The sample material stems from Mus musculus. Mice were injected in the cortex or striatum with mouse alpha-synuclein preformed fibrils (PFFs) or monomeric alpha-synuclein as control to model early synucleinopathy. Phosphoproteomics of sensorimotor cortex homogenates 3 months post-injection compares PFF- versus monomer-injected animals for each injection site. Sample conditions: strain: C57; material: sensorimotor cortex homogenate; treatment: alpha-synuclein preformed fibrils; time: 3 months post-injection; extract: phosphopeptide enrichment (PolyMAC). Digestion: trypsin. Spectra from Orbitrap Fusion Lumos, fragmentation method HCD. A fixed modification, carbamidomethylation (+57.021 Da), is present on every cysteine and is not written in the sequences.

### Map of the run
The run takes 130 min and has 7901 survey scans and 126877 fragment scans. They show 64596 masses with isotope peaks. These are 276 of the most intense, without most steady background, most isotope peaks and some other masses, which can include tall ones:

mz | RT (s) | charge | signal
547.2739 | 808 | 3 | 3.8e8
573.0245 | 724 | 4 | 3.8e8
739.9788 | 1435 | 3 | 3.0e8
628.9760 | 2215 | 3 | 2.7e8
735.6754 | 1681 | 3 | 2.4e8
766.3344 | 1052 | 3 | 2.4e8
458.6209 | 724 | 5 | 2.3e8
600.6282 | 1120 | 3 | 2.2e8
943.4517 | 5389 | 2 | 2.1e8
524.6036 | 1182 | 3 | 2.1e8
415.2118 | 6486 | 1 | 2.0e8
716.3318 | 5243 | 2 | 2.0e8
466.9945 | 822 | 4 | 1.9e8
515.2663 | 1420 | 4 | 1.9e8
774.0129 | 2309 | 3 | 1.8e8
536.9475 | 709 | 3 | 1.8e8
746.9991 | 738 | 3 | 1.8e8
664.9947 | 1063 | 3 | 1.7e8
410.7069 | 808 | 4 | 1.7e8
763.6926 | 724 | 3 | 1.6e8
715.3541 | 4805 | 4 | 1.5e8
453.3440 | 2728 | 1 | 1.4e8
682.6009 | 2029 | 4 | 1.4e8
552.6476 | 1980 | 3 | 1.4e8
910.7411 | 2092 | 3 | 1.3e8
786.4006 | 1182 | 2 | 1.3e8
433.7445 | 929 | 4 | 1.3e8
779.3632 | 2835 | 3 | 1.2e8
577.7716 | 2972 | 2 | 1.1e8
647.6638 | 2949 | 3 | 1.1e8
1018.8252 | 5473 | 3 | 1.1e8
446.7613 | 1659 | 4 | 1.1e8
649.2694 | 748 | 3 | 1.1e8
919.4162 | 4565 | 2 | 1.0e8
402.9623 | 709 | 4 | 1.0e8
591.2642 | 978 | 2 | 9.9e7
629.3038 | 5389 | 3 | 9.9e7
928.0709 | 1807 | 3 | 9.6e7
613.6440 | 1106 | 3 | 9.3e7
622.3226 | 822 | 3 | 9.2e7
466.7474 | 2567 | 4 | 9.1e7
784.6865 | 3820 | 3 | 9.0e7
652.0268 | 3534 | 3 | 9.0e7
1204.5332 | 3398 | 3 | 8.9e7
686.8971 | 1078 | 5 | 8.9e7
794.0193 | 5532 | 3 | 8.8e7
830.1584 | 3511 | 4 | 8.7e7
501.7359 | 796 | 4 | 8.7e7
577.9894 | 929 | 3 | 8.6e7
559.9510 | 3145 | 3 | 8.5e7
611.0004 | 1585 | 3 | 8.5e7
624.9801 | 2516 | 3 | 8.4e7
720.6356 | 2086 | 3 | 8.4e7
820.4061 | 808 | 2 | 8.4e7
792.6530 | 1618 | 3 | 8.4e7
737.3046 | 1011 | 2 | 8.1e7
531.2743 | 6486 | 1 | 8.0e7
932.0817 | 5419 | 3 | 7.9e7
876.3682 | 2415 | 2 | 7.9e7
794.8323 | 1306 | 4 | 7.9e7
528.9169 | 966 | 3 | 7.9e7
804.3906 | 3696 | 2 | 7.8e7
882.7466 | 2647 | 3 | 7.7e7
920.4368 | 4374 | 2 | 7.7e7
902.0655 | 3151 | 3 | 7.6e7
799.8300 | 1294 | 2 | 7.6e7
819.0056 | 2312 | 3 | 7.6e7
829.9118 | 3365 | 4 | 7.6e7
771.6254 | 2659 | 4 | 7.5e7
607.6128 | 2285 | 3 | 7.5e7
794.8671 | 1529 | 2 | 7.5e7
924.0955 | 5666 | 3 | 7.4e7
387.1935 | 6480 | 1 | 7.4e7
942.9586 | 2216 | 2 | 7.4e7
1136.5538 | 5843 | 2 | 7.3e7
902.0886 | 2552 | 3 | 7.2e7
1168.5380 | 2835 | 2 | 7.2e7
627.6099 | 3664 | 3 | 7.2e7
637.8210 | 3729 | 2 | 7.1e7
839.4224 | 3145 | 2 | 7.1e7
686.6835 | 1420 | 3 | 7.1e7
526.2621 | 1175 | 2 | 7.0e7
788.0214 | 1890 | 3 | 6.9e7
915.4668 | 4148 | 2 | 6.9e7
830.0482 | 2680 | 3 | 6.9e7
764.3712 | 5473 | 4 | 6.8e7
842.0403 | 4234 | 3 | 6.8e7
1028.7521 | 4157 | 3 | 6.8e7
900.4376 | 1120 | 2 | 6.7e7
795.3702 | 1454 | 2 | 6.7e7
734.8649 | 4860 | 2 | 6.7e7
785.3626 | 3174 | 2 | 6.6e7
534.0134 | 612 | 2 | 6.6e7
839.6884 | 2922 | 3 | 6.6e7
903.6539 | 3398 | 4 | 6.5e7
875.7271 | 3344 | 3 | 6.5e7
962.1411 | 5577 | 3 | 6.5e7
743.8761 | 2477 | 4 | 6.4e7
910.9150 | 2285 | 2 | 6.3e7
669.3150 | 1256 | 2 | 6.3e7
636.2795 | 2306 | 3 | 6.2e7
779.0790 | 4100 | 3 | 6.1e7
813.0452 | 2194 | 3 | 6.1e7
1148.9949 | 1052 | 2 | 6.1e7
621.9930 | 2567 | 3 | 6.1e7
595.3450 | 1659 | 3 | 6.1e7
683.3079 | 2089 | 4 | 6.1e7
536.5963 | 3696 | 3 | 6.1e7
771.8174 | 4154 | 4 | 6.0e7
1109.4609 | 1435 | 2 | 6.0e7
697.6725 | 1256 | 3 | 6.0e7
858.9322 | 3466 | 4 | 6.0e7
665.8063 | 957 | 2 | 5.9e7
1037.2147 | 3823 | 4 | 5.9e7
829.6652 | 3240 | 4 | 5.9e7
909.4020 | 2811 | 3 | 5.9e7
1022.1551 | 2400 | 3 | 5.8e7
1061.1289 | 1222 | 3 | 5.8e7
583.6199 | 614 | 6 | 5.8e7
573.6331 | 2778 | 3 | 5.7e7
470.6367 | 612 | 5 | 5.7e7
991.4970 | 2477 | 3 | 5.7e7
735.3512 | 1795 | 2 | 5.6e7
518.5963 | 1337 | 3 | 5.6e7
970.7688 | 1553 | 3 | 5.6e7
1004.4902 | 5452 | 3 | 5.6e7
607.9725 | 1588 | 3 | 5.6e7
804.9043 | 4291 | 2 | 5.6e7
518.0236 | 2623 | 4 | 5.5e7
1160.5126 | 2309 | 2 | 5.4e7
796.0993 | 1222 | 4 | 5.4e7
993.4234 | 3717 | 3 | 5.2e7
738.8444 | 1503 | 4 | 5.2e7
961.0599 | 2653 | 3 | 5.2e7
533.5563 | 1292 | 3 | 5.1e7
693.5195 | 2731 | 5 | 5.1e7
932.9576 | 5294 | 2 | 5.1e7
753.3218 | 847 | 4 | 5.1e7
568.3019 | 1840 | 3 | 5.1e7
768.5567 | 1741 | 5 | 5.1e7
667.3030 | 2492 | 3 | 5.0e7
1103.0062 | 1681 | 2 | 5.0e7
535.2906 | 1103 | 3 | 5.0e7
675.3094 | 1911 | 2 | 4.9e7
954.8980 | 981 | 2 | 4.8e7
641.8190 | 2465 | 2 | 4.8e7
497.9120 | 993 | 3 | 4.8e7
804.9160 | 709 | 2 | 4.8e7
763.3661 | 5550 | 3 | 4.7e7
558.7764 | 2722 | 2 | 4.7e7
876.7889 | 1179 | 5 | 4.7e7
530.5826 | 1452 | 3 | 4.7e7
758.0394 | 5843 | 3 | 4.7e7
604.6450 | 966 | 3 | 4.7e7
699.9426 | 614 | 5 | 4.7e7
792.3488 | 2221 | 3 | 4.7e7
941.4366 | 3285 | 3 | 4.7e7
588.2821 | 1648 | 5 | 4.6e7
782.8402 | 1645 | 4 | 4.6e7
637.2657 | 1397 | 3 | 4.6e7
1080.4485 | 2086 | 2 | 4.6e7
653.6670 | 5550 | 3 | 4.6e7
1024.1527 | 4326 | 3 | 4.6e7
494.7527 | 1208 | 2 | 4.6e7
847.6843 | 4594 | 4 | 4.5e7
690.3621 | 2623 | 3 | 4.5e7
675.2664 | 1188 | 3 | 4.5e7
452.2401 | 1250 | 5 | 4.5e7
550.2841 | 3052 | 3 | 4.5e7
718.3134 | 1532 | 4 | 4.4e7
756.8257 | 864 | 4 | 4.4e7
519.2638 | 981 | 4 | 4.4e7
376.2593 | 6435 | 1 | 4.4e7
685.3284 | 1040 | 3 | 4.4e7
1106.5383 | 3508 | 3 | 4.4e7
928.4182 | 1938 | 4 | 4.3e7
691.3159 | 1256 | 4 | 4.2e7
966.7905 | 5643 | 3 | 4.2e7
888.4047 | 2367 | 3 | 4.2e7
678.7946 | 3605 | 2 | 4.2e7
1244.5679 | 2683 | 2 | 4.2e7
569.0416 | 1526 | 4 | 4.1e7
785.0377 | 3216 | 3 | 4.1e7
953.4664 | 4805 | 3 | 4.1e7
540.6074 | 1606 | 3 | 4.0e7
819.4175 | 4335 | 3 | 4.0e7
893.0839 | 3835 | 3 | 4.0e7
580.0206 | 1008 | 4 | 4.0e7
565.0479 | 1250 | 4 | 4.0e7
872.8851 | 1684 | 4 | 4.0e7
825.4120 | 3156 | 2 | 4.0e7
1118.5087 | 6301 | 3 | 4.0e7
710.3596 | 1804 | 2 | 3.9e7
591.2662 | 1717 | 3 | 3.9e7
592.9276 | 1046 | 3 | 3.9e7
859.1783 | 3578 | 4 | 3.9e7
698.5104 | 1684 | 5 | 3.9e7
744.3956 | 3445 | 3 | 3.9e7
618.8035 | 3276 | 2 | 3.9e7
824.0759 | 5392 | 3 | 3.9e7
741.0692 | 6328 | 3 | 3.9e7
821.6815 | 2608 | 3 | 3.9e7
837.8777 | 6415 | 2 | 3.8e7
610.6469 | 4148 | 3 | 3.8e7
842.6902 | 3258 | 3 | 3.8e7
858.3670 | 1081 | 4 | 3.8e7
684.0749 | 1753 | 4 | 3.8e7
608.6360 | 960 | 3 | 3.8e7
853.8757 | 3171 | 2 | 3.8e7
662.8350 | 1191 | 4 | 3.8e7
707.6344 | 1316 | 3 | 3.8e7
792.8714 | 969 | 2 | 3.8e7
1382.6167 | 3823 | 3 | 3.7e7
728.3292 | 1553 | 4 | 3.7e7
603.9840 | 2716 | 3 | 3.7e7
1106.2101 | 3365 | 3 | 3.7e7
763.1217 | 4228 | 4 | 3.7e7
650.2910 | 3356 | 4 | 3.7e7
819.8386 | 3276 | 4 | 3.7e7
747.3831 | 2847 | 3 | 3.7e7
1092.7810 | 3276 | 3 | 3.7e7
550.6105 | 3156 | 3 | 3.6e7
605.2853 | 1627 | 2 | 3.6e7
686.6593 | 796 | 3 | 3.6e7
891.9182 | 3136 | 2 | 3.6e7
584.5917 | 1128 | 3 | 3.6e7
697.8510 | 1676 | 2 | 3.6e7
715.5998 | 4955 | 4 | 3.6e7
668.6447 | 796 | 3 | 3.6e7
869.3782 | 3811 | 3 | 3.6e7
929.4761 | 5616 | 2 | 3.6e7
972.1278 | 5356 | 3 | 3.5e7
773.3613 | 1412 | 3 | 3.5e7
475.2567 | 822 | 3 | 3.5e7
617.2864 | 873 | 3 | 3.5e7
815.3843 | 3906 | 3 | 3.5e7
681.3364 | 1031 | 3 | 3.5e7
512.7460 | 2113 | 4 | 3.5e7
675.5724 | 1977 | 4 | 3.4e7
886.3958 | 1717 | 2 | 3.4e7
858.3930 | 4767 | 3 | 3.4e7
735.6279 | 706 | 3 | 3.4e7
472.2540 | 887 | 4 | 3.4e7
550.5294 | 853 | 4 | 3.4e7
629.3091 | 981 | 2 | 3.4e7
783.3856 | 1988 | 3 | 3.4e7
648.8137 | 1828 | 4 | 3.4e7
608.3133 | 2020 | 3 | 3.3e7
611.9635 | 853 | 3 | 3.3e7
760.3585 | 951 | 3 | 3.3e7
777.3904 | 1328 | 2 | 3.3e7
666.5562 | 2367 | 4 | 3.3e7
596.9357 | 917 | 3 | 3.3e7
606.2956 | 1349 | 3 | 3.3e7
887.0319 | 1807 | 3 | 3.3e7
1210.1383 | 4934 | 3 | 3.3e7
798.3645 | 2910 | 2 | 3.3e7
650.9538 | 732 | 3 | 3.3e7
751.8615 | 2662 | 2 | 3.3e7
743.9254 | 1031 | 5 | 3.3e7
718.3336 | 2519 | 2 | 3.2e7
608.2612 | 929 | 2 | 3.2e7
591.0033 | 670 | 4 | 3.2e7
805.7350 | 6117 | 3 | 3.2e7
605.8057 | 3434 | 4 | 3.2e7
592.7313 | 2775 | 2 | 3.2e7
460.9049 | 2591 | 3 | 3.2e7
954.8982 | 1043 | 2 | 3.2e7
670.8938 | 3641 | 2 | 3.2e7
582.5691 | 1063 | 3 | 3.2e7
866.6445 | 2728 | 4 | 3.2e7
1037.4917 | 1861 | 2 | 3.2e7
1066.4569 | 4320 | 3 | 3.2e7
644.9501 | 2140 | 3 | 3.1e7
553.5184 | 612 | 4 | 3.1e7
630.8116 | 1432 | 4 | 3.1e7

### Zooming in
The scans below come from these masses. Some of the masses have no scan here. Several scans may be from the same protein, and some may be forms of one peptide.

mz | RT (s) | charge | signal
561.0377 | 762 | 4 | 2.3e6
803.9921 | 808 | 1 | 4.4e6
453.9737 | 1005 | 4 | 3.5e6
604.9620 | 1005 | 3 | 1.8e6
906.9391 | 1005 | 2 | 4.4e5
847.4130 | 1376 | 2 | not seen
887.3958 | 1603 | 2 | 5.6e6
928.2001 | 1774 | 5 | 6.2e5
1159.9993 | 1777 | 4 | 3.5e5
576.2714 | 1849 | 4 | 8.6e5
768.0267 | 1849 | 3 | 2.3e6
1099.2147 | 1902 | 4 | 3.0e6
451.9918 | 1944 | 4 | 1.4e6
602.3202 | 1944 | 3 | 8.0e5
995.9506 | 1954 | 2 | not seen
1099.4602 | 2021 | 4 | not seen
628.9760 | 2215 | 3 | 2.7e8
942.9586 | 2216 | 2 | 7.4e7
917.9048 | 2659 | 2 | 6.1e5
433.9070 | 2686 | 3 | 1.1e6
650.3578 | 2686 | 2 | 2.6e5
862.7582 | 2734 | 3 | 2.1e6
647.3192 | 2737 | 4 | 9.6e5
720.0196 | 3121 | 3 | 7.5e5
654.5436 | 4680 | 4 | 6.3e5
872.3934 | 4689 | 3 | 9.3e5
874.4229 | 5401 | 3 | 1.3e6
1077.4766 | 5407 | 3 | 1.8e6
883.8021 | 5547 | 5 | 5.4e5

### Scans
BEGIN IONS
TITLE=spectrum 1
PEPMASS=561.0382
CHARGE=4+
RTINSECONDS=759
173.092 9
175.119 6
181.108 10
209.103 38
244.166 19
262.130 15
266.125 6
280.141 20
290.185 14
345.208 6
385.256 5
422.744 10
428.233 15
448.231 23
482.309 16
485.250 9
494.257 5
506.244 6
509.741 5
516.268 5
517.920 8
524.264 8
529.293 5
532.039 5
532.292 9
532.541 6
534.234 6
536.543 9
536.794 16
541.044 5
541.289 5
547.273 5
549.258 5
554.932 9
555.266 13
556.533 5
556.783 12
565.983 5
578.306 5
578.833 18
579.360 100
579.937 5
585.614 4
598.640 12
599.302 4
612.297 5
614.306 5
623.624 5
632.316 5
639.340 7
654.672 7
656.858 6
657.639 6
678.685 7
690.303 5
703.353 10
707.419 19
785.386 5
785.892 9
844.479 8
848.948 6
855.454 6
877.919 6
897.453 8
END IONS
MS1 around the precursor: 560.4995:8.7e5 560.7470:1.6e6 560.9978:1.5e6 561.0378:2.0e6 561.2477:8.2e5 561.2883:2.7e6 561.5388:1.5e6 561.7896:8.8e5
Assignment: HAAPAPSAKSS[Phospho]PSKHQPPPIR
Match confidence: 0.70
Lower-ranked matches: HAAPAPSAKS[Phospho]SPSKHQPPPIR, probability 0.25
Explained peaks (first sequence):
y1+	175.119
y3+	385.256
y4+	482.309
y5+	579.360
y5++	290.185
y6+	707.419
y7+	844.479
y7++	422.744
y10++	578.833
y16++	897.453
y16+++	598.640
y18+++	654.672
b2+	209.103
b3+	280.141
b5+	448.231
b7+	632.316
b8+	703.353
b16+++	554.932
y12-H3PO4++	656.858
b3-H2O+	262.130
b7-H2O+	614.306
b11-H3PO4++	494.257
b11-H2O++	534.234
a2+	181.108
prec-H3PO4++++	536.543
prec-H2O++++	556.533
prec-NH3++++	556.783
int HQ	266.125
int PSKHQ	578.306
prec-H3PO4++++ isotope	536.794
b16+++ isotope	555.266

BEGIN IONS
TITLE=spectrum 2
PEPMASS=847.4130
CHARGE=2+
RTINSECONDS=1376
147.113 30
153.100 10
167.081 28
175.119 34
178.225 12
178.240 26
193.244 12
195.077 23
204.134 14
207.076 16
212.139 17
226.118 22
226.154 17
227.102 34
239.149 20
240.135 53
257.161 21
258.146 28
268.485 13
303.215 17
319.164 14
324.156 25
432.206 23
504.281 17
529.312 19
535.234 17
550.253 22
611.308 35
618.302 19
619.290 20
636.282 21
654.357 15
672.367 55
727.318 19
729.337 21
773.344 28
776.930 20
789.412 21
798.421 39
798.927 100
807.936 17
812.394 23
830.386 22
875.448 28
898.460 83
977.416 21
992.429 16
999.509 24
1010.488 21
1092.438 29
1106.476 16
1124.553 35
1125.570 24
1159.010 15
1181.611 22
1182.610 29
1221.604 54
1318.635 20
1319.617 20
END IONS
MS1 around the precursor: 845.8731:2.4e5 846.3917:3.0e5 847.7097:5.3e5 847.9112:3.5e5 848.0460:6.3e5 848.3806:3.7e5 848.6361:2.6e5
Assignment: GTQKS[Phospho]IIIHTSEDGK
Match confidence: 0.90
Explained peaks:
y1+	147.113
y2+	204.134
y3+	319.164
y5+	535.234
y6+	636.282
y7+	773.344
y9+	999.509
y11-H3PO4+	1181.611
prec-H3PO4++	798.421
y11-H3PO4+ isotope	1182.610

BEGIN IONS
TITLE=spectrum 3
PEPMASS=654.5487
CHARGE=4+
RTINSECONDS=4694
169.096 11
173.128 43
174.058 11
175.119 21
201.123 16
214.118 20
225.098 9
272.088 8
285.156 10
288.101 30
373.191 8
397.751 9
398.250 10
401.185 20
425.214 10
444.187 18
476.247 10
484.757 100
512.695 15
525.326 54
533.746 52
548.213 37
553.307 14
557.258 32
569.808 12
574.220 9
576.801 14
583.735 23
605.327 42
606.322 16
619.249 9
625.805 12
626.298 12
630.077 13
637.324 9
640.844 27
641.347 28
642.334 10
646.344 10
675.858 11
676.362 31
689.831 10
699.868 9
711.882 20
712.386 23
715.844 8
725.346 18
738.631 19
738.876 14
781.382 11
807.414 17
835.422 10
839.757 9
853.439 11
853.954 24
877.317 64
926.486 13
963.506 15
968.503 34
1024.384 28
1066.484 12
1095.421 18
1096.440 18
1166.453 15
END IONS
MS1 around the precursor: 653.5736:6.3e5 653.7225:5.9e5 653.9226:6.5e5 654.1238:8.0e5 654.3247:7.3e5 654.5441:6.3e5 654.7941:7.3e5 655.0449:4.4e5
Assignment: SHSFDMGDFAAAAAAVPGGYS[Phospho]PPRR
Match confidence: 0.90
Explained peaks:
y1+	175.119
y4+	525.326
y9+	1066.484
y9++	533.746
y13++	689.831
y14++	725.346
b2+	225.098
b5+	574.220
b8+	877.317
b9+	1024.384
b9++	512.695
b10+	1095.421
b10++	548.213
b11+	1166.453
b11++	583.735
b12++	619.249
y9-H3PO4+	968.503
y9-H3PO4++	484.757
y11-H3PO4++	569.808
y12-H3PO4++	605.327
y13-H3PO4++	640.844
y14-H3PO4++	676.362
y15-H3PO4++	711.882
int AAA	214.118
int AAAA	285.156
y13-H3PO4++ isotope	641.347
y15-H3PO4++ isotope	712.386

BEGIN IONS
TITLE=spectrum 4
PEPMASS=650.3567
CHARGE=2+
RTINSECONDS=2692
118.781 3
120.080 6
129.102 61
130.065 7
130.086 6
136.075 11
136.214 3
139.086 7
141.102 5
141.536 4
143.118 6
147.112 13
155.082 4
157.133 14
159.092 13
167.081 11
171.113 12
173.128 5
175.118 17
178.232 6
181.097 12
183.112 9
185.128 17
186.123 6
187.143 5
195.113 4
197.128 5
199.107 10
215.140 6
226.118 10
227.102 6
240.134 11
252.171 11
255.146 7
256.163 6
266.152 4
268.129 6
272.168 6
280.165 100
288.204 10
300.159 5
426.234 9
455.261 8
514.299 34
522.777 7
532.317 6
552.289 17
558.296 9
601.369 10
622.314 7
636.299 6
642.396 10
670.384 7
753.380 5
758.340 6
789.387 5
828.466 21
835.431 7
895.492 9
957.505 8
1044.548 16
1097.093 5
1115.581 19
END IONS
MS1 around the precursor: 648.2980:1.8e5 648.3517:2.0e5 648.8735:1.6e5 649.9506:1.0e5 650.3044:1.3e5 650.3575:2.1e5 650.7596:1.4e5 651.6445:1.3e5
Assignment: ALASEWKPEIR
Match confidence: 0.99
Explained peaks:
y1+	175.118
y2+	288.204
y4+	514.299
y5+	642.396
y6+	828.466
y7+	957.505
y8+	1044.548
y8++	522.777
y9+	1115.581
y9++	558.296
b2+	185.128
b3+	256.163
a2+	157.133
immonium W	159.092

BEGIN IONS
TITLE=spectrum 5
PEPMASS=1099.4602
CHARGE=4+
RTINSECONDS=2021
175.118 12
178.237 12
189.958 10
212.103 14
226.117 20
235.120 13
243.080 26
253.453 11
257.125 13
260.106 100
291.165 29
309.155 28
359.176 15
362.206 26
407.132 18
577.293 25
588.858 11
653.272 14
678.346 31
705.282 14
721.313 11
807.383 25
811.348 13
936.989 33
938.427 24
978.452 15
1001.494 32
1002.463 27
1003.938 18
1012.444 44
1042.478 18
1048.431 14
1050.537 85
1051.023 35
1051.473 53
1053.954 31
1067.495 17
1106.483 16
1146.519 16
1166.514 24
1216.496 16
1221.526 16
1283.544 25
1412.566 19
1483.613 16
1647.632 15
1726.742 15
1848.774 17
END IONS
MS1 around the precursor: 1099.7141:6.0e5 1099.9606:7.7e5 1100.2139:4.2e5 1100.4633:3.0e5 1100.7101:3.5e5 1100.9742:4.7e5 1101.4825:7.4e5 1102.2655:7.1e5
Assignment: MQVDQEEPHT[Phospho]EEQQQQPQTPAEN[Deamidated]KAESEEMETSQAGSK
Match confidence: 0.85
Explained peaks:
y3+	291.165
y4+	362.206
y6+	577.293
y7+	678.346
y8+	807.383
y9+	938.427
y12+	1283.544
y13+	1412.566
y14+	1483.613
y16+	1726.742
y19++	1012.444
b2+	260.106
b3+	359.176
y19-NH3++	1003.938
y20-H2O++	1053.954
y22-H2O++	1166.514
b2-NH3+	243.080
b21-H3PO4++	1221.526
int QP	226.117
int PH	235.120
int QQ	257.125

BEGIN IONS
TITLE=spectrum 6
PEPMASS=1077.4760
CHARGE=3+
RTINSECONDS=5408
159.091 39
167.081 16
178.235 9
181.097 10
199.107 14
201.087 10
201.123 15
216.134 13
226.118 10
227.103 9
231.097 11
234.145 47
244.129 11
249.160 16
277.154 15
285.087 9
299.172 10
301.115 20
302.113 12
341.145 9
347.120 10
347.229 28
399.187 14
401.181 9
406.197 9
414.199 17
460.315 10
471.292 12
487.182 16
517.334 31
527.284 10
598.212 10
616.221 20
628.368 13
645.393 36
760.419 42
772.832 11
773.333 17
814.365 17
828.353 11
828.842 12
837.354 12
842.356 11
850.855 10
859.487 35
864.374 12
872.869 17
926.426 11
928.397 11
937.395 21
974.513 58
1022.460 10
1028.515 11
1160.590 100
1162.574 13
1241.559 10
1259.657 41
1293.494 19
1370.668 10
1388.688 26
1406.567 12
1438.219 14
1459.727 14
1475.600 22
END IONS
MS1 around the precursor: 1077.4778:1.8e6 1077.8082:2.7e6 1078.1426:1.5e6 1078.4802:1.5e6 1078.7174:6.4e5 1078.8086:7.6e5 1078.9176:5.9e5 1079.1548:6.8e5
Assignment: SSGDGTEWDKDDLS[Phospho]PTAEVWDVDQGLISK
Match confidence: 0.95
Explained peaks:
y2+	234.145
y3+	347.229
y4+	460.315
y5+	517.334
y6+	645.393
y7+	760.419
y8+	859.487
y9+	974.513
y10+	1160.590
y11+	1259.657
b4+	347.120
b12+	1293.494
b13+	1406.567
y2-H2O+	216.134
y6-NH3+	628.368
b6-H2O+	487.182
b7-H2O+	616.221
b14-H3PO4+	1475.600
b16-H3PO4++	837.354
b17-H3PO4++	872.869
b18-H3PO4++	937.395
int PT-H2O	181.097
int PT	199.107
int AE	201.087
int IS	201.123
int TE	231.097
int DK	244.129
int QGL	299.172
int DQG	301.115
int WD	302.113
int PTAE	399.187
int VWD	401.181
int DQGL	414.199
immonium W	159.091

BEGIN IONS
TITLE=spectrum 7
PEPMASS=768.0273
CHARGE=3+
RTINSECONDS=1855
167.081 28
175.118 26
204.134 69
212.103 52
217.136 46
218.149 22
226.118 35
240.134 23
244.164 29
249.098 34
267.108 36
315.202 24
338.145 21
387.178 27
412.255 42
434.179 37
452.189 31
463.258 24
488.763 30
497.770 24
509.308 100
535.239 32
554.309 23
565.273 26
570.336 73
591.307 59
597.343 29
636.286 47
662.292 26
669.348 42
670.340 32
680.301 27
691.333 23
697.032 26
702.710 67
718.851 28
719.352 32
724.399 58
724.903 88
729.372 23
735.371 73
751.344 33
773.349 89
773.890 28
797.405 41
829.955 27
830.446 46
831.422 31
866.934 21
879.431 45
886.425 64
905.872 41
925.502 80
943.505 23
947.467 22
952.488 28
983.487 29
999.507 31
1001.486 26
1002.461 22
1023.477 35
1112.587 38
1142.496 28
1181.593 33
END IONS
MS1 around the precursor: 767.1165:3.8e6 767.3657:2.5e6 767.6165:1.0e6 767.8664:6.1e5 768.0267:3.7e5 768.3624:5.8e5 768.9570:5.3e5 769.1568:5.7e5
Against scan 2, the neutral mass is about 608.25 Da heavier. The peaks in common include that scan's y2+, y5+, y6+, y7+ and y9+.
Assignment: MIQRGT[Phospho]QKS[Phospho]IIIHTSEDGK
Match confidence: 0.99
Explained peaks:
y2+	204.134
y5+	535.239
y6+	636.286
y7+	773.349
y7++	387.178
y8+	886.425
y9+	999.507
y10+	1112.587
b8+	1023.477
y11-H3PO4+	1181.593
y11-H3PO4++	591.307
b6-H3PO4+	669.348
b7-H3PO4+	797.405
b8-H3PO4+	925.502
b8-H3PO4++	463.258
a2+	217.136
prec-H3PO4+++	735.371

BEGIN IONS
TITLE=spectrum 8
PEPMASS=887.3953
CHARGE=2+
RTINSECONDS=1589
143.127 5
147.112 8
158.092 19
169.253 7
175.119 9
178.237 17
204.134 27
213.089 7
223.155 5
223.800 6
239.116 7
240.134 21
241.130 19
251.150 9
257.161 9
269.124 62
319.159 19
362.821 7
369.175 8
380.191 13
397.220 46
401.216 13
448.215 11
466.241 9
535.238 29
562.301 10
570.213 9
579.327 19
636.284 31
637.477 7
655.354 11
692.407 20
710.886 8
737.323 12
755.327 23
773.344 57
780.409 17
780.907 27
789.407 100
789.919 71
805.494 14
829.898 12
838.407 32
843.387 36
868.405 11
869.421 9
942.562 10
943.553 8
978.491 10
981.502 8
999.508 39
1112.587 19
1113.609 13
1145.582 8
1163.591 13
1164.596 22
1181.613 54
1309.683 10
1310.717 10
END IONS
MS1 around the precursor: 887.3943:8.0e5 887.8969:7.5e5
Relative to scan 2, this peptide measures about 79.96 Da heavier. Recurring here: scan 2's y1+, y2+, y3+, y5+, y6+, y7+ and y9+.
Assignment: GT[Phospho]QKS[Phospho]IIIHTSEDGK
Match confidence: 0.99
Explained peaks:
y1+	147.112
y2+	204.134
y3+	319.159
y5+	535.238
y6+	636.284
y7+	773.344
y9+	999.508
y10+	1112.587
y7-H2O+	755.327
y8-H2O+	868.405
y9-H2O+	981.502
y11-H3PO4+	1181.613
y12-H3PO4++	655.354
b3-H3PO4+	269.124
b4-H3PO4+	397.220
prec-H3PO4++	838.407
int IH-CO	223.155
int HT	239.116
int IH	251.150
int QK	257.161

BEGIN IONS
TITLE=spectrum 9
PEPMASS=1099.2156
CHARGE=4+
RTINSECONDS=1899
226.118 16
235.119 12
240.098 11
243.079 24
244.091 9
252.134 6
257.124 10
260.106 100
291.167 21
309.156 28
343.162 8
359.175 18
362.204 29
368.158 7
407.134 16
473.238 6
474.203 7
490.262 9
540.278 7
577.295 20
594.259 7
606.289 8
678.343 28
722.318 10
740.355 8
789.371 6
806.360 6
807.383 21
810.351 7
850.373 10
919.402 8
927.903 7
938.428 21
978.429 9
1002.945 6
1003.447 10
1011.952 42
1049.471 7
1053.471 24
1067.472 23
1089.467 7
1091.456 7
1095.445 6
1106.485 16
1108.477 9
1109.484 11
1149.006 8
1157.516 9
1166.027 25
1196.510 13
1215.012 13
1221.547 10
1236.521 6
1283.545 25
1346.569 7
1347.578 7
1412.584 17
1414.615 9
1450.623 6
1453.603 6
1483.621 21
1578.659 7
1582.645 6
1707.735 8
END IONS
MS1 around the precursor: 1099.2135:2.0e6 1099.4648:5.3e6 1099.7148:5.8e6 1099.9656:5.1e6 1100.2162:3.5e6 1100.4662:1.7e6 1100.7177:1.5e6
Compared with scan 5, the neutral mass is about 0.98 Da lighter. Recurring here: scan 5's y4+, y6+, y7+, y8+, y9+, y12+, y13+ and y14+. Shifted by that mass, divided by the ion's charge: that scan's y19++ to 1011.952.
Assignment: MQVDQEEPHTEEQQQQPQT[Phospho]PAENKAESEEMETSQAGSK
Match confidence: 0.99
Explained peaks:
y3+	291.167
y4+	362.204
y5+	490.262
y6+	577.295
y7+	678.343
y8+	807.383
y9+	938.428
y10+	1067.472
y11+	1196.510
y12+	1283.545
y13+	1412.584
y14+	1483.621
y15++	806.360
y17++	927.903
y19++	1011.952
y22++	1215.012
y22+++	810.351
b2+	260.106
b3+	359.175
b4+	474.203
b12+	1453.603
y5-NH3+	473.238
y8-H2O+	789.371
y16-H2O+	1707.735
y19-H2O++	1002.945
y19-NH3++	1003.447
y20-H3PO4++	1053.471
y22-H3PO4++	1166.027
b2-NH3+	243.079
b21-H3PO4++	1221.547
int QP	226.118
int PH	235.119
int DQ	244.091
int QQ	257.124
int QVD	343.162
int HTE	368.158
int PQT[Phospho]	407.134
int PAENK	540.278

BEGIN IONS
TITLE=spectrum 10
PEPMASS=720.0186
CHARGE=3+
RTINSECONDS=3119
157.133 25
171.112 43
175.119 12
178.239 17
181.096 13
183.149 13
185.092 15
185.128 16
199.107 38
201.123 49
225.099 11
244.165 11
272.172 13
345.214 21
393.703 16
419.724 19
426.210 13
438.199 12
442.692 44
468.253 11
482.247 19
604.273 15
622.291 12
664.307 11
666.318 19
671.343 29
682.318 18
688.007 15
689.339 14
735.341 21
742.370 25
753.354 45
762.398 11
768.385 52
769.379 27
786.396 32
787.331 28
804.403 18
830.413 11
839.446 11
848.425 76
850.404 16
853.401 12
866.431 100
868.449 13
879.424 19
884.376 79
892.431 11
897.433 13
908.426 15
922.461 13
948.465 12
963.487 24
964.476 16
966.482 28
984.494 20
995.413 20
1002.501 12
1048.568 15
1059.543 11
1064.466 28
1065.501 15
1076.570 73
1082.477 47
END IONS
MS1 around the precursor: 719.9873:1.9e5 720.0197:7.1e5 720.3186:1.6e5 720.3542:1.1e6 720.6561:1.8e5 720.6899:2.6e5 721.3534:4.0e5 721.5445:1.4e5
Assignment: ALEQSHSLPLPTPSSTS[Phospho]PTK
Match confidence: 0.60
Lower-ranked matches: ALEQSHSLPLPTPSST[Phospho]SPTK, probability 0.10; ALEQSHSLPLPTPSS[Phospho]TSPTK, probability 0.10
Explained peaks (first sequence):
y3+	345.214
y7+	787.331
y8+	884.376
y8++	442.692
y10+	1082.477
b2+	185.128
b6+	666.318
b7+	753.354
b8+	866.431
b9+	963.487
b9++	482.247
b10+	1076.570
y7-H3PO4+	689.339
y8-H3PO4+	786.396
y8-H3PO4++	393.703
y10-H3PO4+	984.494
y10-H2O+	1064.466
y16-NH3++	850.404
b7-H2O+	735.341
b8-H2O+	848.425
b10-NH3+	1059.543
a2+	157.133
int PT-CO	171.112
int PT-H2O	181.096
int PS	185.092
int PT	199.107
int SL	201.123
int SH	225.099

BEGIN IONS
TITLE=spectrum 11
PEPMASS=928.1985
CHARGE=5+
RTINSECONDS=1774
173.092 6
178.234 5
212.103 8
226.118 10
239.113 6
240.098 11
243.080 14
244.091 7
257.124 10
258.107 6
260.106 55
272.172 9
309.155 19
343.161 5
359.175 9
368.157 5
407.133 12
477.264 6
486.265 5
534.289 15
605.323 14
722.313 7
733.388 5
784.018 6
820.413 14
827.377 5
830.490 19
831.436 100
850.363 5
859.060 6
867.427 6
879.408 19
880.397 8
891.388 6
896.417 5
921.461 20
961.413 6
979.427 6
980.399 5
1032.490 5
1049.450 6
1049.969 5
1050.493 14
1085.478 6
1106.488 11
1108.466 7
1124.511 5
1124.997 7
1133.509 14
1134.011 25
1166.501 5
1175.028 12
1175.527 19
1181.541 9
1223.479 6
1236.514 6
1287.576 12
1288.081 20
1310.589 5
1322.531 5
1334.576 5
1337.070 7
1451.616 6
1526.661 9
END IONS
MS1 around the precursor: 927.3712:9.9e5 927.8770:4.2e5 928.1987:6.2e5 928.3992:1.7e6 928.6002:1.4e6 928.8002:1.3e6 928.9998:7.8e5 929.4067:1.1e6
Against scan 9, the neutral mass is about 243.12 Da heavier. Shared peaks include that scan's b2+ and b3+. Shifted by that mass: scan 9's y3+ to 534.289 (y5+ here), y4+ to 605.323 (y6+ here), y5+ to 733.388 (y7+ here), y6+ to 820.413 (y8+ here), y7+ to 921.461 (y9+ here).
Assignment: MQVDQEEPHTEEQQQQPQT[Phospho]PAENKAESEEMETSQAGSKDK
Match confidence: 0.90
Explained peaks:
y4+	477.264
y5+	534.289
y6+	605.323
y7+	733.388
y8+	820.413
y9+	921.461
y10+	1050.493
y11+	1181.541
y12+	1310.589
y14+	1526.661
y19++	1049.450
y21++	1133.509
y24+++	891.388
b2+	260.106
b3+	359.175
y10-H2O+	1032.490
y21-H2O++	1124.511
y21-NH3++	1124.997
y22-H3PO4++	1175.028
y24-H3PO4++	1287.576
b2-NH3+	243.080
int QAG	257.124
int QVD	343.161
int HTE	368.157
int PQT[Phospho]	407.133
int PHTEEQ	722.313
y21++ isotope	1134.011
y22-H3PO4++ isotope	1175.527
y24-H3PO4++ isotope	1288.081

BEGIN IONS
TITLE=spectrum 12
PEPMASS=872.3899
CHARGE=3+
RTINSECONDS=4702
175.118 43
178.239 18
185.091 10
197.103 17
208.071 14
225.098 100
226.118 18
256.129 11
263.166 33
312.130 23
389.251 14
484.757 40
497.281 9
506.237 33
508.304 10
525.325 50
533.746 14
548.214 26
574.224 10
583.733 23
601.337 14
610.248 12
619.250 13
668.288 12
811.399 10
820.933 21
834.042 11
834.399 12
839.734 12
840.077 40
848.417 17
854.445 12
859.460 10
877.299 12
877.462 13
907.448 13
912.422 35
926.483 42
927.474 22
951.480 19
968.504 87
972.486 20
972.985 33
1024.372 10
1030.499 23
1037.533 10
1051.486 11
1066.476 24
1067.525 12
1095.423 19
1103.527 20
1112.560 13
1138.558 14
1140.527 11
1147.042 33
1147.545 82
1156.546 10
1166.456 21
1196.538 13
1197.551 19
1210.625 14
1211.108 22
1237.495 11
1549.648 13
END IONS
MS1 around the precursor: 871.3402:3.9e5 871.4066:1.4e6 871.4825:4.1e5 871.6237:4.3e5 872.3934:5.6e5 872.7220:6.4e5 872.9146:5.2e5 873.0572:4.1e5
The same neutral mass as scan 3, at another charge and at about the same time. Recurring here: that scan's b10++, b11+, b11++, b12++, y1+, y4+, y9+ and y9++.
Assignment: SHSFDMGDFAAAAAAVPGGYS[Phospho]PPRR
Match confidence: 0.99
Explained peaks:
y1+	175.118
y4+	525.325
y4++	263.166
y9+	1066.476
y9++	533.746
b2+	225.098
b3+	312.130
b5+	574.224
b9+	1024.372
b10+	1095.423
b10++	548.214
b11+	1166.456
b11++	583.733
b12+	1237.495
b12++	619.250
y4-NH3+	508.304
y9-H3PO4+	968.504
y9-H3PO4++	484.757
y10-H2O+	1147.545
y17-H3PO4++	820.933
y20-H3PO4++	972.486
y22-H3PO4++	1103.527
y23-H3PO4++	1147.042
b12-H2O++	610.248
a2+	197.103
prec-H3PO4+++	839.734
y20-H3PO4++ isotope	972.985

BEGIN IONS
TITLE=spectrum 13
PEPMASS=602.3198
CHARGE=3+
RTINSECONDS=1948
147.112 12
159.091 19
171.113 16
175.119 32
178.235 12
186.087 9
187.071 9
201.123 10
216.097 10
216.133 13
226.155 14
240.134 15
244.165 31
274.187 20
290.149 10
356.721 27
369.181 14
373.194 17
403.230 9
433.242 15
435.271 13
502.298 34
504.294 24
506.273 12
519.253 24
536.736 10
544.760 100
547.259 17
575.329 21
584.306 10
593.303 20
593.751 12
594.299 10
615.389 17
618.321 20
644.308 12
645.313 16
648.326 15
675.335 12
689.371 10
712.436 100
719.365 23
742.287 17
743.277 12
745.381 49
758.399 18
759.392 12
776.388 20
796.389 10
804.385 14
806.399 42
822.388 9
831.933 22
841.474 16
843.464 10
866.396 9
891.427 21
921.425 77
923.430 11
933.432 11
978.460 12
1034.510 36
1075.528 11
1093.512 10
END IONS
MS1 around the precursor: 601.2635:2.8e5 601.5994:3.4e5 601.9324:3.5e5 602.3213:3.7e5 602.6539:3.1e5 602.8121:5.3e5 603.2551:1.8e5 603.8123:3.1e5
Assignment: AAFSKDESKEPIVEVR
Match confidence: 0.99
Explained peaks:
y1+	175.119
y2+	274.187
y3+	403.230
y4+	502.298
y5+	615.389
y6+	712.436
y6++	356.721
y7+	841.474
y13++	758.399
y14++	831.933
b3+	290.149
b10+	1093.512
b10++	547.259
Likely also present: GIIDSTVSEQR, charge 2, m/z 602.81; its peaks: b2+ 171.113, y4+ 519.253, y5+ 618.321, y6+ 719.365, y7+ 806.399, y8+ 921.425, y9+ 1034.510

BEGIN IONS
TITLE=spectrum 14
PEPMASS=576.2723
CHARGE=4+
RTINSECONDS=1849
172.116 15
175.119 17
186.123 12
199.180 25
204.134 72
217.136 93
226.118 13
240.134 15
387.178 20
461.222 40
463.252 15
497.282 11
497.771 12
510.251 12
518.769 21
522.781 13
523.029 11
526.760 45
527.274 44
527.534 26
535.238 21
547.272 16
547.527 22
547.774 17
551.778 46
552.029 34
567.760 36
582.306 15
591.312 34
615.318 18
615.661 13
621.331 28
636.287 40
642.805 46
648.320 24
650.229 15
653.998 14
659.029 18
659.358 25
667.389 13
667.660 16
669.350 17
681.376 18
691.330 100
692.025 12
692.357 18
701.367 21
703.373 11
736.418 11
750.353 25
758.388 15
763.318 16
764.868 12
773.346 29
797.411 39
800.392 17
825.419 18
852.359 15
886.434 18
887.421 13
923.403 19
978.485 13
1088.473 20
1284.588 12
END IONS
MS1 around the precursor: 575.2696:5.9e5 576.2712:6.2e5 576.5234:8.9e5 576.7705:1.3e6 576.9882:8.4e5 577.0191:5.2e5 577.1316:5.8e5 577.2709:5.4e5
The same neutral mass as scan 7, in a different charge state and at about the same time. Recurring here: scan 7's y2+, y5+, y6+, y7+, y7++ and y8+.
Assignment: MIQRGT[Phospho]QKS[Phospho]IIIHTSEDGK
Match confidence: 0.90
Explained peaks:
y2+	204.134
y5+	535.238
y6+	636.287
y7+	773.346
y7++	387.178
y8+	886.434
y2-H2O+	186.123
y11-H3PO4++	591.312
b6-H3PO4+	669.350
b7-H3PO4+	797.411
b8-H3PO4++	463.252
a2+	217.136
prec-H3PO4++++	551.778
prec-H3PO4++++ isotope	552.029

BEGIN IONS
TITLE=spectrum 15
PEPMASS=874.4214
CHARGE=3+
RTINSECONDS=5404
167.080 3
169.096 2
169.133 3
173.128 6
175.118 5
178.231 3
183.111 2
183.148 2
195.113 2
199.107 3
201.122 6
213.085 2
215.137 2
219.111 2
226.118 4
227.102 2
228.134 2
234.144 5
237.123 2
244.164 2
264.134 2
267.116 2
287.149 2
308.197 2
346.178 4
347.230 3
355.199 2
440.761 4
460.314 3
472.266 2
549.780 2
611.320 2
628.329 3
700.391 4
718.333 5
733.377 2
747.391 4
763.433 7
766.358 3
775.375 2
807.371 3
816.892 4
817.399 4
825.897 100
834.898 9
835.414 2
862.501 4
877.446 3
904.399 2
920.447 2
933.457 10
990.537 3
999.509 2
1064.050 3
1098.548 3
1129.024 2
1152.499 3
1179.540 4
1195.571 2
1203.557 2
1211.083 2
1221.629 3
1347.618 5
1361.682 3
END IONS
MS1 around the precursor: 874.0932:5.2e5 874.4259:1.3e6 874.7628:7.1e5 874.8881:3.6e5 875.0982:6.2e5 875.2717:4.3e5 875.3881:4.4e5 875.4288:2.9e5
Assignment: VTYMEEERNFTTEQ[Deamidated]VTAMLLSK
Match confidence: 0.75
Lower-ranked matches: VTYMEEERN[Deamidated]FTTEQVTAMLLSK, probability 0.10
Explained peaks (first sequence):
y2+	234.144
y3+	347.230
y4+	460.314
y7+	763.433
y8+	862.501
y11+	1221.629
y11++	611.320
y17++	999.509
y20++	1211.083
b2+	201.122
b9+	1152.499
b2-H2O+	183.111
b3-H2O+	346.178
b19-H2O++	1129.024
a2+	173.128

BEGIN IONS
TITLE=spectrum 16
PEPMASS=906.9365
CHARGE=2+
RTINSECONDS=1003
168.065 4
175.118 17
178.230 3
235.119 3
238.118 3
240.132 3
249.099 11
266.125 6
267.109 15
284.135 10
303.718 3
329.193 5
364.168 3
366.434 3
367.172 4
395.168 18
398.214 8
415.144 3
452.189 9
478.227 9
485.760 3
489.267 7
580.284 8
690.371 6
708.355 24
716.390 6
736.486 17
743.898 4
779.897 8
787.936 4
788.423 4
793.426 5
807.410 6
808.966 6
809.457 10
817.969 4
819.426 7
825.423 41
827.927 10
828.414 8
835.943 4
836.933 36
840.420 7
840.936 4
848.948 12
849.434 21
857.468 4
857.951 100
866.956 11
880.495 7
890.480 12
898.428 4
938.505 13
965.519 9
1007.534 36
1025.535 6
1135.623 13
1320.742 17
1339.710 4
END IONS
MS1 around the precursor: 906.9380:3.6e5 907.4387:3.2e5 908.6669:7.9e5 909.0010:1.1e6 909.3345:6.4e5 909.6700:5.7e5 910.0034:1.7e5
Assignment: [Acetyl]-SHQGKKS[Phospho]IPHITSDR
Match confidence: 0.90
Explained peaks:
y1+	175.118
y4+	478.227
y7+	825.423
y8+	938.505
b2+	267.109
b3+	395.168
b4+	452.189
b5+	580.284
y7-H2O+	807.410
y9-H3PO4+	1007.534
y10-H3PO4+	1135.623
y12-H3PO4+	1320.742
y14-H3PO4++	793.426
b2-H2O+	249.099
b6-H2O+	690.371
b8-H3PO4+	890.480
a3+	367.172
prec-H3PO4++	857.951
prec-NH3++	898.428
int PH	235.119
int HQ	266.125

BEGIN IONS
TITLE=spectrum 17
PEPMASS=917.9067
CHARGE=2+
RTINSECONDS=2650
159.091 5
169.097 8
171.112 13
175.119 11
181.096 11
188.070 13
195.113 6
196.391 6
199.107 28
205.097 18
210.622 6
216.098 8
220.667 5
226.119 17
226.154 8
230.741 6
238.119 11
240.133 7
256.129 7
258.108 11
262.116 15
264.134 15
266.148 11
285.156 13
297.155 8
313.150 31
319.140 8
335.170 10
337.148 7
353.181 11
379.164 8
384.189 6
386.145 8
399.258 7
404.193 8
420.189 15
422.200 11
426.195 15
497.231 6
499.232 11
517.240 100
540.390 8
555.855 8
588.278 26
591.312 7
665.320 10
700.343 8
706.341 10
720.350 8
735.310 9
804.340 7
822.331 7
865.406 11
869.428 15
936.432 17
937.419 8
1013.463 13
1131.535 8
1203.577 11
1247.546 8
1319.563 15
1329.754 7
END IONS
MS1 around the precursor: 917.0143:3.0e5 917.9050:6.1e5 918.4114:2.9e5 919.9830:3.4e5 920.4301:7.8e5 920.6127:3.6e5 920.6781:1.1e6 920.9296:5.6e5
Assignment: KSS[Phospho]PPASSPQAEAPTGGW
Match confidence: 0.80
Lower-ranked matches: KS[Phospho]SPPASSPQAEAPTGGW, probability 0.15
Explained peaks (first sequence):
y1+	205.097
y2+	262.116
y3+	319.140
y4+	420.189
y5+	517.240
y6+	588.278
y10+	1013.463
b7+	735.310
b8+	822.331
b12+	1247.546
y5-H2O+	499.232
b2-NH3+	199.107
b3-H3PO4+	285.156
b8-H2O+	804.340
int TGG	216.098
int PAS-H2O	238.119
int PAS	256.129
int PPA	266.148
int PQA	297.155
int SPQ	313.150
int PPAS	353.181
int SPQA	384.189
int PQAE	426.195
int PQAEA	497.231
immonium W	159.091

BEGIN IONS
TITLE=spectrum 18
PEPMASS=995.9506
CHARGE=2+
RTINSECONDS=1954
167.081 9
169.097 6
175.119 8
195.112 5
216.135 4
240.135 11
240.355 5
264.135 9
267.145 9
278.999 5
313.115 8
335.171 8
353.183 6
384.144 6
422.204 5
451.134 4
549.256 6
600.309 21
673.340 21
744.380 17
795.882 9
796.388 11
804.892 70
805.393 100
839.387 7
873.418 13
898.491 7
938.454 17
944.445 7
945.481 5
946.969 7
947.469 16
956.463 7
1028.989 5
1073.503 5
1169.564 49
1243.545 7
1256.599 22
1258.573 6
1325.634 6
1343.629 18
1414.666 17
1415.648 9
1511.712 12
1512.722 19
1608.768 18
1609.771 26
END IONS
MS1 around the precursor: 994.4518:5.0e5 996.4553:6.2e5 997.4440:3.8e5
Assignment: KSS[Phospho]PPASSPQAEAPTGGWR
Match confidence: 0.85
Explained peaks:
y1+	175.119
y6+	673.340
y7+	744.380
y8+	873.418
y9+	944.445
y11+	1169.564
y12+	1256.599
y13+	1343.629
y14+	1414.666
y15+	1511.712
y16+	1608.768
y16++	804.892
b2+	216.135
y13-H2O+	1325.634
y16-H2O++	795.882
y16-NH3++	796.388
y17-H3PO4++	839.387
prec-H3PO4++	946.969
int PA	169.097
int PP	195.112
int PPAS	353.183
y16++ isotope	805.393
y15+ isotope	1512.722
y16+ isotope	1609.771

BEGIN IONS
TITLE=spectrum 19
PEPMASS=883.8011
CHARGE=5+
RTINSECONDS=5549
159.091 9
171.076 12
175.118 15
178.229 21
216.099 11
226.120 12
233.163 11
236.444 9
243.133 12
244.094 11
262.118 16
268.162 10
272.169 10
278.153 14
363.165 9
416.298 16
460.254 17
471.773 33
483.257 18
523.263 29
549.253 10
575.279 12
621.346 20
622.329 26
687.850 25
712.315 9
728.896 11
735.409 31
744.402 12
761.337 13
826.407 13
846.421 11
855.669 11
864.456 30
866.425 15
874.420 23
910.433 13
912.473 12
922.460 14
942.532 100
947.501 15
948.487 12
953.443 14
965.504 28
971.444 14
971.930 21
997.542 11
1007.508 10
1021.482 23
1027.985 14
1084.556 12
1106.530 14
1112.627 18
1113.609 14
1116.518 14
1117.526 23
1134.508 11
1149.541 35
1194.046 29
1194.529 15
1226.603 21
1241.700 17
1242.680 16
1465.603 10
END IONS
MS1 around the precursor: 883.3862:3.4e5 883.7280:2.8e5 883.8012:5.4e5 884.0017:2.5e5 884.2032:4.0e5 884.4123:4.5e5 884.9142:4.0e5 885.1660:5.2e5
Assignment: RPPGDVLETFNFLENADDS[Phospho]DEEENDMIEGIPEGKDKLR isolated at M+1
Match confidence: 0.80
Lower-ranked matches: RPPGDVLETFNFLEN[Deamidated]ADDS[Phospho]DEEENDMIEGIPEGKDKLR, probability 0.05
Explained peaks (first sequence):
y1+	175.118
y3+	416.298
y8+	942.532
y8++	471.773
y10+	1112.627
y11+	1241.700
y11++	621.346
y16++	922.460
b5+	523.263
b6+	622.329
b7+	735.409
b8+	864.456
b9+	965.504
b9++	483.257
b11+	1226.603
b9-H2O+	947.501
b9-NH3+	948.487
int TFN	363.165

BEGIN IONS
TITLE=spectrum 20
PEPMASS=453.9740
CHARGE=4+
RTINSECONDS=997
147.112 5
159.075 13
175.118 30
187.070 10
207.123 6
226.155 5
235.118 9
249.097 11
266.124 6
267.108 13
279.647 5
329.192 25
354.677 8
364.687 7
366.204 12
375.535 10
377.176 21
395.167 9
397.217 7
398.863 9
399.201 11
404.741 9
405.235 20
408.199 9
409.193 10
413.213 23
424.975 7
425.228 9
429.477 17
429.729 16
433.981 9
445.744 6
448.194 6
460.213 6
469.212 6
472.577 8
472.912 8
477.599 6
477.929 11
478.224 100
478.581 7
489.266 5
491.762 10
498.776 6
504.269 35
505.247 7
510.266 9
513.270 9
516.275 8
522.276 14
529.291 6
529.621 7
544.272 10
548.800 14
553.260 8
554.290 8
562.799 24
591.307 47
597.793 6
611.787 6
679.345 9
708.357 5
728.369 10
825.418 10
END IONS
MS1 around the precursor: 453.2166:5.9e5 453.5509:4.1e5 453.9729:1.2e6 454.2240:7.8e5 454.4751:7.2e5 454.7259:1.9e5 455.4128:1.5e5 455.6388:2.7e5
Same neutral mass as scan 16, at another charge and at about the same time. Shared peaks include scan 16's b2+, b3+, y1+, y4+ and y7+.
Assignment: [Acetyl]-SHQGKKS[Phospho]IPHITSDR
Match confidence: 0.99
Explained peaks:
y1+	175.118
y3+	377.176
y4+	478.224
y5+	591.307
y6+	728.369
y6++	364.687
y7+	825.418
y7++	413.213
y9++	553.260
b2+	267.108
b3+	395.167
b10++	611.787
b10+++	408.199
y4-H2O+	460.213
y9-H3PO4++	504.269
b2-H2O+	249.097
b8-H3PO4++	445.744
b10-H3PO4++	562.799
prec-H3PO4++++	429.477
int PH-CO	207.123
int PH	235.118
int HQ	266.124
prec-H3PO4++++ isotope	429.729

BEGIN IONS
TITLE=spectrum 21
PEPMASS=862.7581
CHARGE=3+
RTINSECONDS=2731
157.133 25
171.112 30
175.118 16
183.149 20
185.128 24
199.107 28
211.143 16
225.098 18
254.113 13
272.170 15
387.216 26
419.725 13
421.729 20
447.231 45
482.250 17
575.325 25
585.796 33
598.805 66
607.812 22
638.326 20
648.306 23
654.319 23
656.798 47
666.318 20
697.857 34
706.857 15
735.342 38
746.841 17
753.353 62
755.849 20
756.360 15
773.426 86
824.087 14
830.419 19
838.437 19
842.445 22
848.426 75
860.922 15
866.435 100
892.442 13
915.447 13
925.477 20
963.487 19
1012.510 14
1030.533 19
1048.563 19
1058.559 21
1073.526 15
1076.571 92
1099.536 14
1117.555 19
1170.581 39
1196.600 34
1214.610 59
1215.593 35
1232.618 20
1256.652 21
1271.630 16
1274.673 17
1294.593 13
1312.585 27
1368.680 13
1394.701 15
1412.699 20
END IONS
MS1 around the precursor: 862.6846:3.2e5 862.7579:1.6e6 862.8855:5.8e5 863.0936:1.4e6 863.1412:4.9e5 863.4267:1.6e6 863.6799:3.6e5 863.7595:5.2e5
Assignment: ALEQSHSLPLPTPSSTS[Phospho]PTKGNTR
Match confidence: 0.98
Explained peaks:
y1+	175.118
y4+	447.231
y5+	575.325
y7+	773.426
y7++	387.216
y12+	1312.585
y12++	656.798
y14++	755.849
y16++	860.922
b2+	185.128
b6+	666.318
b7+	753.353
b8+	866.435
b9+	963.487
b9++	482.250
b10+	1076.571
b12+	1274.673
y8-H3PO4+	842.445
y8-H3PO4++	421.729
y10-H3PO4+	1030.533
y11-H3PO4+	1117.555
y12-H3PO4+	1214.610
y12-H3PO4++	607.812
y14-H3PO4++	706.857
y14-H2O++	746.841
b6-H2O+	648.306
b7-H2O+	735.342
b8-H2O+	848.426
b10-H2O+	1058.559
b12-H2O+	1256.652
a2+	157.133
a6+	638.326
a8+	838.437
int PT-CO	171.112
int LP-CO	183.149
int PT	199.107
int LP	211.143
int SH	225.098

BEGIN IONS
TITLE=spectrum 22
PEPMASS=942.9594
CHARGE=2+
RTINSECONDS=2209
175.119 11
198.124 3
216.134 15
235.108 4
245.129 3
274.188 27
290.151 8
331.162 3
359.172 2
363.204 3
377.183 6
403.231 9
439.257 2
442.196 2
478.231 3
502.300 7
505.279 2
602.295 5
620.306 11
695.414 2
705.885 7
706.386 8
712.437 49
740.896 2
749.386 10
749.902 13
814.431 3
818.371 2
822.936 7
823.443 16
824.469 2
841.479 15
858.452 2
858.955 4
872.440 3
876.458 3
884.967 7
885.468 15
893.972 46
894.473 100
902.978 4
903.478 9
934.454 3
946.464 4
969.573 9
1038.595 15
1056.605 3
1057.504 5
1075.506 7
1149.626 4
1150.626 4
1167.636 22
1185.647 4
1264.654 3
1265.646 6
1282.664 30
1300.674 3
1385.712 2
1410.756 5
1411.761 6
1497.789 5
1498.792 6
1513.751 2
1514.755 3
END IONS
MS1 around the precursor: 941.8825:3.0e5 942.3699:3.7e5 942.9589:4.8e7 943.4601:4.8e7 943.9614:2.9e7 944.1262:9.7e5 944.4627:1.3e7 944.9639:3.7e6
Compared with scan 13, the neutral mass is about 79.97 Da heavier. Recurring here: scan 13's b3+, y1+, y2+, y3+, y4+, y6+ and y7+.
Assignment: AAFSKDES[Phospho]KEPIVEVR
Match confidence: 0.99
Explained peaks:
y1+	175.119
y2+	274.188
y3+	403.231
y4+	502.300
y6+	712.437
y7+	841.479
y8+	969.573
b3+	290.151
b4+	377.183
b5+	505.279
b6+	620.306
y6-NH3+	695.414
y9-H3PO4+	1038.595
y10-H3PO4+	1167.636
y11-H3PO4+	1282.664
y12-H3PO4+	1410.756
y12-H3PO4++	705.885
y13-H3PO4+	1497.789
y14-H3PO4++	822.936
y15-H3PO4++	858.452
b4-H2O+	359.172
b6-H2O+	602.295
b8-H3PO4+	818.371
b9-H3PO4+	946.464
b10-H3PO4+	1075.506
b14-H3PO4+	1513.751
prec-H3PO4++	893.972
prec-NH3++	934.454
int SK-H2O	198.124
int SK	216.134
int FS	235.108
int SKD	331.162
int FSK	363.204
int EPIV	439.257
int FSKD	478.231
y12-H3PO4++ isotope	706.386
y15-H3PO4++ isotope	858.955
y12-H3PO4+ isotope	1411.761
y13-H3PO4+ isotope	1498.792
b14-H3PO4+ isotope	1514.755

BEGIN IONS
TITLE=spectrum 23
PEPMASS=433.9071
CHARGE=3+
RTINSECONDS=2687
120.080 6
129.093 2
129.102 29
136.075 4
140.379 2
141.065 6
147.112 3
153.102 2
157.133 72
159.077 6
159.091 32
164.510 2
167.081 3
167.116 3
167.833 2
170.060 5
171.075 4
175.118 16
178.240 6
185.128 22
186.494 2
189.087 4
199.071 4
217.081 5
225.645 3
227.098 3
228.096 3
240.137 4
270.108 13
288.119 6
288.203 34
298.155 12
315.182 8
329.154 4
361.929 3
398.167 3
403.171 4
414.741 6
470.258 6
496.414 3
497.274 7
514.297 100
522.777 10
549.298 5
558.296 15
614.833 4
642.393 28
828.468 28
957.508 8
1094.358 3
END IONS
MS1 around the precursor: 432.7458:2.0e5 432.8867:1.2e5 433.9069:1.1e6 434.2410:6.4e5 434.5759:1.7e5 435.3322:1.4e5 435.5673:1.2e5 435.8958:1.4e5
The same neutral mass as scan 4, at another charge and at about the same time. Shared peaks include scan 4's y1+, y2+, y4+, y5+, y6+, y7+, y8++ and y9++.
Assignment: ALASEWKPEIR
Match confidence: 0.99
Explained peaks:
y1+	175.118
y2+	288.203
y4+	514.297
y5+	642.393
y6+	828.468
y6++	414.741
y7+	957.508
y8++	522.777
y9++	558.296
y10++	614.833
b2+	185.128
y4-NH3+	497.274
y7-H2O++	470.258
y9-H2O++	549.298
b2-H2O+	167.116
a2+	157.133
int AS-H2O	141.065
int AS	159.077
int SE-CO	189.087
int SE-H2O	199.071
int SE	217.081
int ASE-H2O	270.108
int ASE	288.119
int WK	315.182
immonium W	159.091

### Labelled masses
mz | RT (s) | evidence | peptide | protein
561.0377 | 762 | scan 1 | HAAPAPSAKSS[Phospho]PSKHQPPPIR (site uncertain) | Crmp1
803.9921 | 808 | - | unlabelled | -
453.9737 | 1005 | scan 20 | [Acetyl]-SHQGKKS[Phospho]IPHITSDR | Crmp1
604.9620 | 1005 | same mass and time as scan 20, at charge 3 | [Acetyl]-SHQGKKS[Phospho]IPHITSDR | Crmp1
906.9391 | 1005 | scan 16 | [Acetyl]-SHQGKKS[Phospho]IPHITSDR | Crmp1
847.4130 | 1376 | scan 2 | GTQKS[Phospho]IIIHTSEDGK | Cnr1
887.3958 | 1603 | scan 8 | GT[Phospho]QKS[Phospho]IIIHTSEDGK | Cnr1
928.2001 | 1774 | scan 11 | MQVDQEEPHTEEQQQQPQT[Phospho]PAENKAESEEMETSQAGSKDK | Hspa4
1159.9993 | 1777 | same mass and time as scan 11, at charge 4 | MQVDQEEPHTEEQQQQPQT[Phospho]PAENKAESEEMETSQAGSKDK | Hspa4
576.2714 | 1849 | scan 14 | MIQRGT[Phospho]QKS[Phospho]IIIHTSEDGK | Cnr1
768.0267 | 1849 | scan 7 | MIQRGT[Phospho]QKS[Phospho]IIIHTSEDGK | Cnr1
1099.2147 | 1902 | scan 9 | MQVDQEEPHTEEQQQQPQT[Phospho]PAENKAESEEMETSQAGSK | Hspa4
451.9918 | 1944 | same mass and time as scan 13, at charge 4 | AAFSKDESKEPIVEVR | Ncam1
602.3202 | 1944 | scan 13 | AAFSKDESKEPIVEVR | Ncam1
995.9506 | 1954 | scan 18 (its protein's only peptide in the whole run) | KSS[Phospho]PPASSPQAEAPTGGWR | GRK6 (rests on one peptide)
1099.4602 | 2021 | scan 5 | MQVDQEEPHT[Phospho]EEQQQQPQTPAEN[Deamidated]KAESEEMETSQAGSK | Hspa4
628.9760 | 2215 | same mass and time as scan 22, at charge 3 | AAFSKDES[Phospho]KEPIVEVR | Ncam1
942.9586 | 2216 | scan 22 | AAFSKDES[Phospho]KEPIVEVR | Ncam1
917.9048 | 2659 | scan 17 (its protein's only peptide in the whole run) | KSS[Phospho]PPASSPQAEAPTGGW (site uncertain) | GRK6 (rests on one peptide)
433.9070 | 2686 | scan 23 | ALASEWKPEIR | Ncam1
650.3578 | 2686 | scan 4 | ALASEWKPEIR | Ncam1
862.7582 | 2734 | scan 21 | ALEQSHSLPLPTPSSTS[Phospho]PTKGNTR | Mcf2l
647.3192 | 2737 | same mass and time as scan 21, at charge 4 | ALEQSHSLPLPTPSSTS[Phospho]PTKGNTR | Mcf2l
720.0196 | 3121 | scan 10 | ALEQSHSLPLPTPSSTS[Phospho]PTK (site uncertain) | Mcf2l
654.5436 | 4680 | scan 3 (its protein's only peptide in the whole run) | SHSFDMGDFAAAAAAVPGGYS[Phospho]PPRR | Lrfn2 (rests on one peptide)
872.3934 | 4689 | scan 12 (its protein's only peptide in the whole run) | SHSFDMGDFAAAAAAVPGGYS[Phospho]PPRR | Lrfn2 (rests on one peptide)
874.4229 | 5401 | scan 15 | VTYMEEERNFTTEQ[Deamidated]VTAMLLSK (site uncertain) | Hspa4
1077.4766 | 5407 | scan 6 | SSGDGTEWDKDDLS[Phospho]PTAEVWDVDQGLISK | Strn3
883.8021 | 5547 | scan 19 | RPPGDVLETFNFLENADDS[Phospho]DEEENDMIEGIPEGKDKLR isolated at M+1 (uncertain) | Strn3

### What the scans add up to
- Scans 1, 16 and 20: 2 peptides of Dihydropyrimidinase-related protein 1 (Crmp1, P97427). These scans cover residues 2-16 and 512-532 of its 572 residues.
- Scans 2, 7, 8 and 14: 2 peptides of Cannabinoid receptor 1 (Cnr1, P47746). These scans cover residues 309-327 of its 473 residues.
- Scans 4, 13, 22 and 23: 2 peptides of Neural cell adhesion molecule 1 (Ncam1, P13595). These scans cover residues 641-651 and 767-782 of its 1115 residues.
- Scans 5, 9, 11 and 15: 3 peptides of Heat shock 70 kDa protein 4 (Hspa4, Q61316). These scans cover residues 103-124 and 522-561 of its 841 residues.
- Scans 6 and 19: 2 peptides of Striatin-3 (Strn3, Q9ERG2). These scans cover residues 239-276 and 321-349 of its 796 residues.
- Scans 10 and 21: 2 peptides of Guanine nucleotide exchange factor DBS (Mcf2l, E9PXE2). These scans cover residues 930-953 of its 1175 residues.
- Scans 17 and 18: 2 peptides of G protein-coupled receptor kinase (GRK6, O70296). These scans cover residues 571-589 of its 589 residues.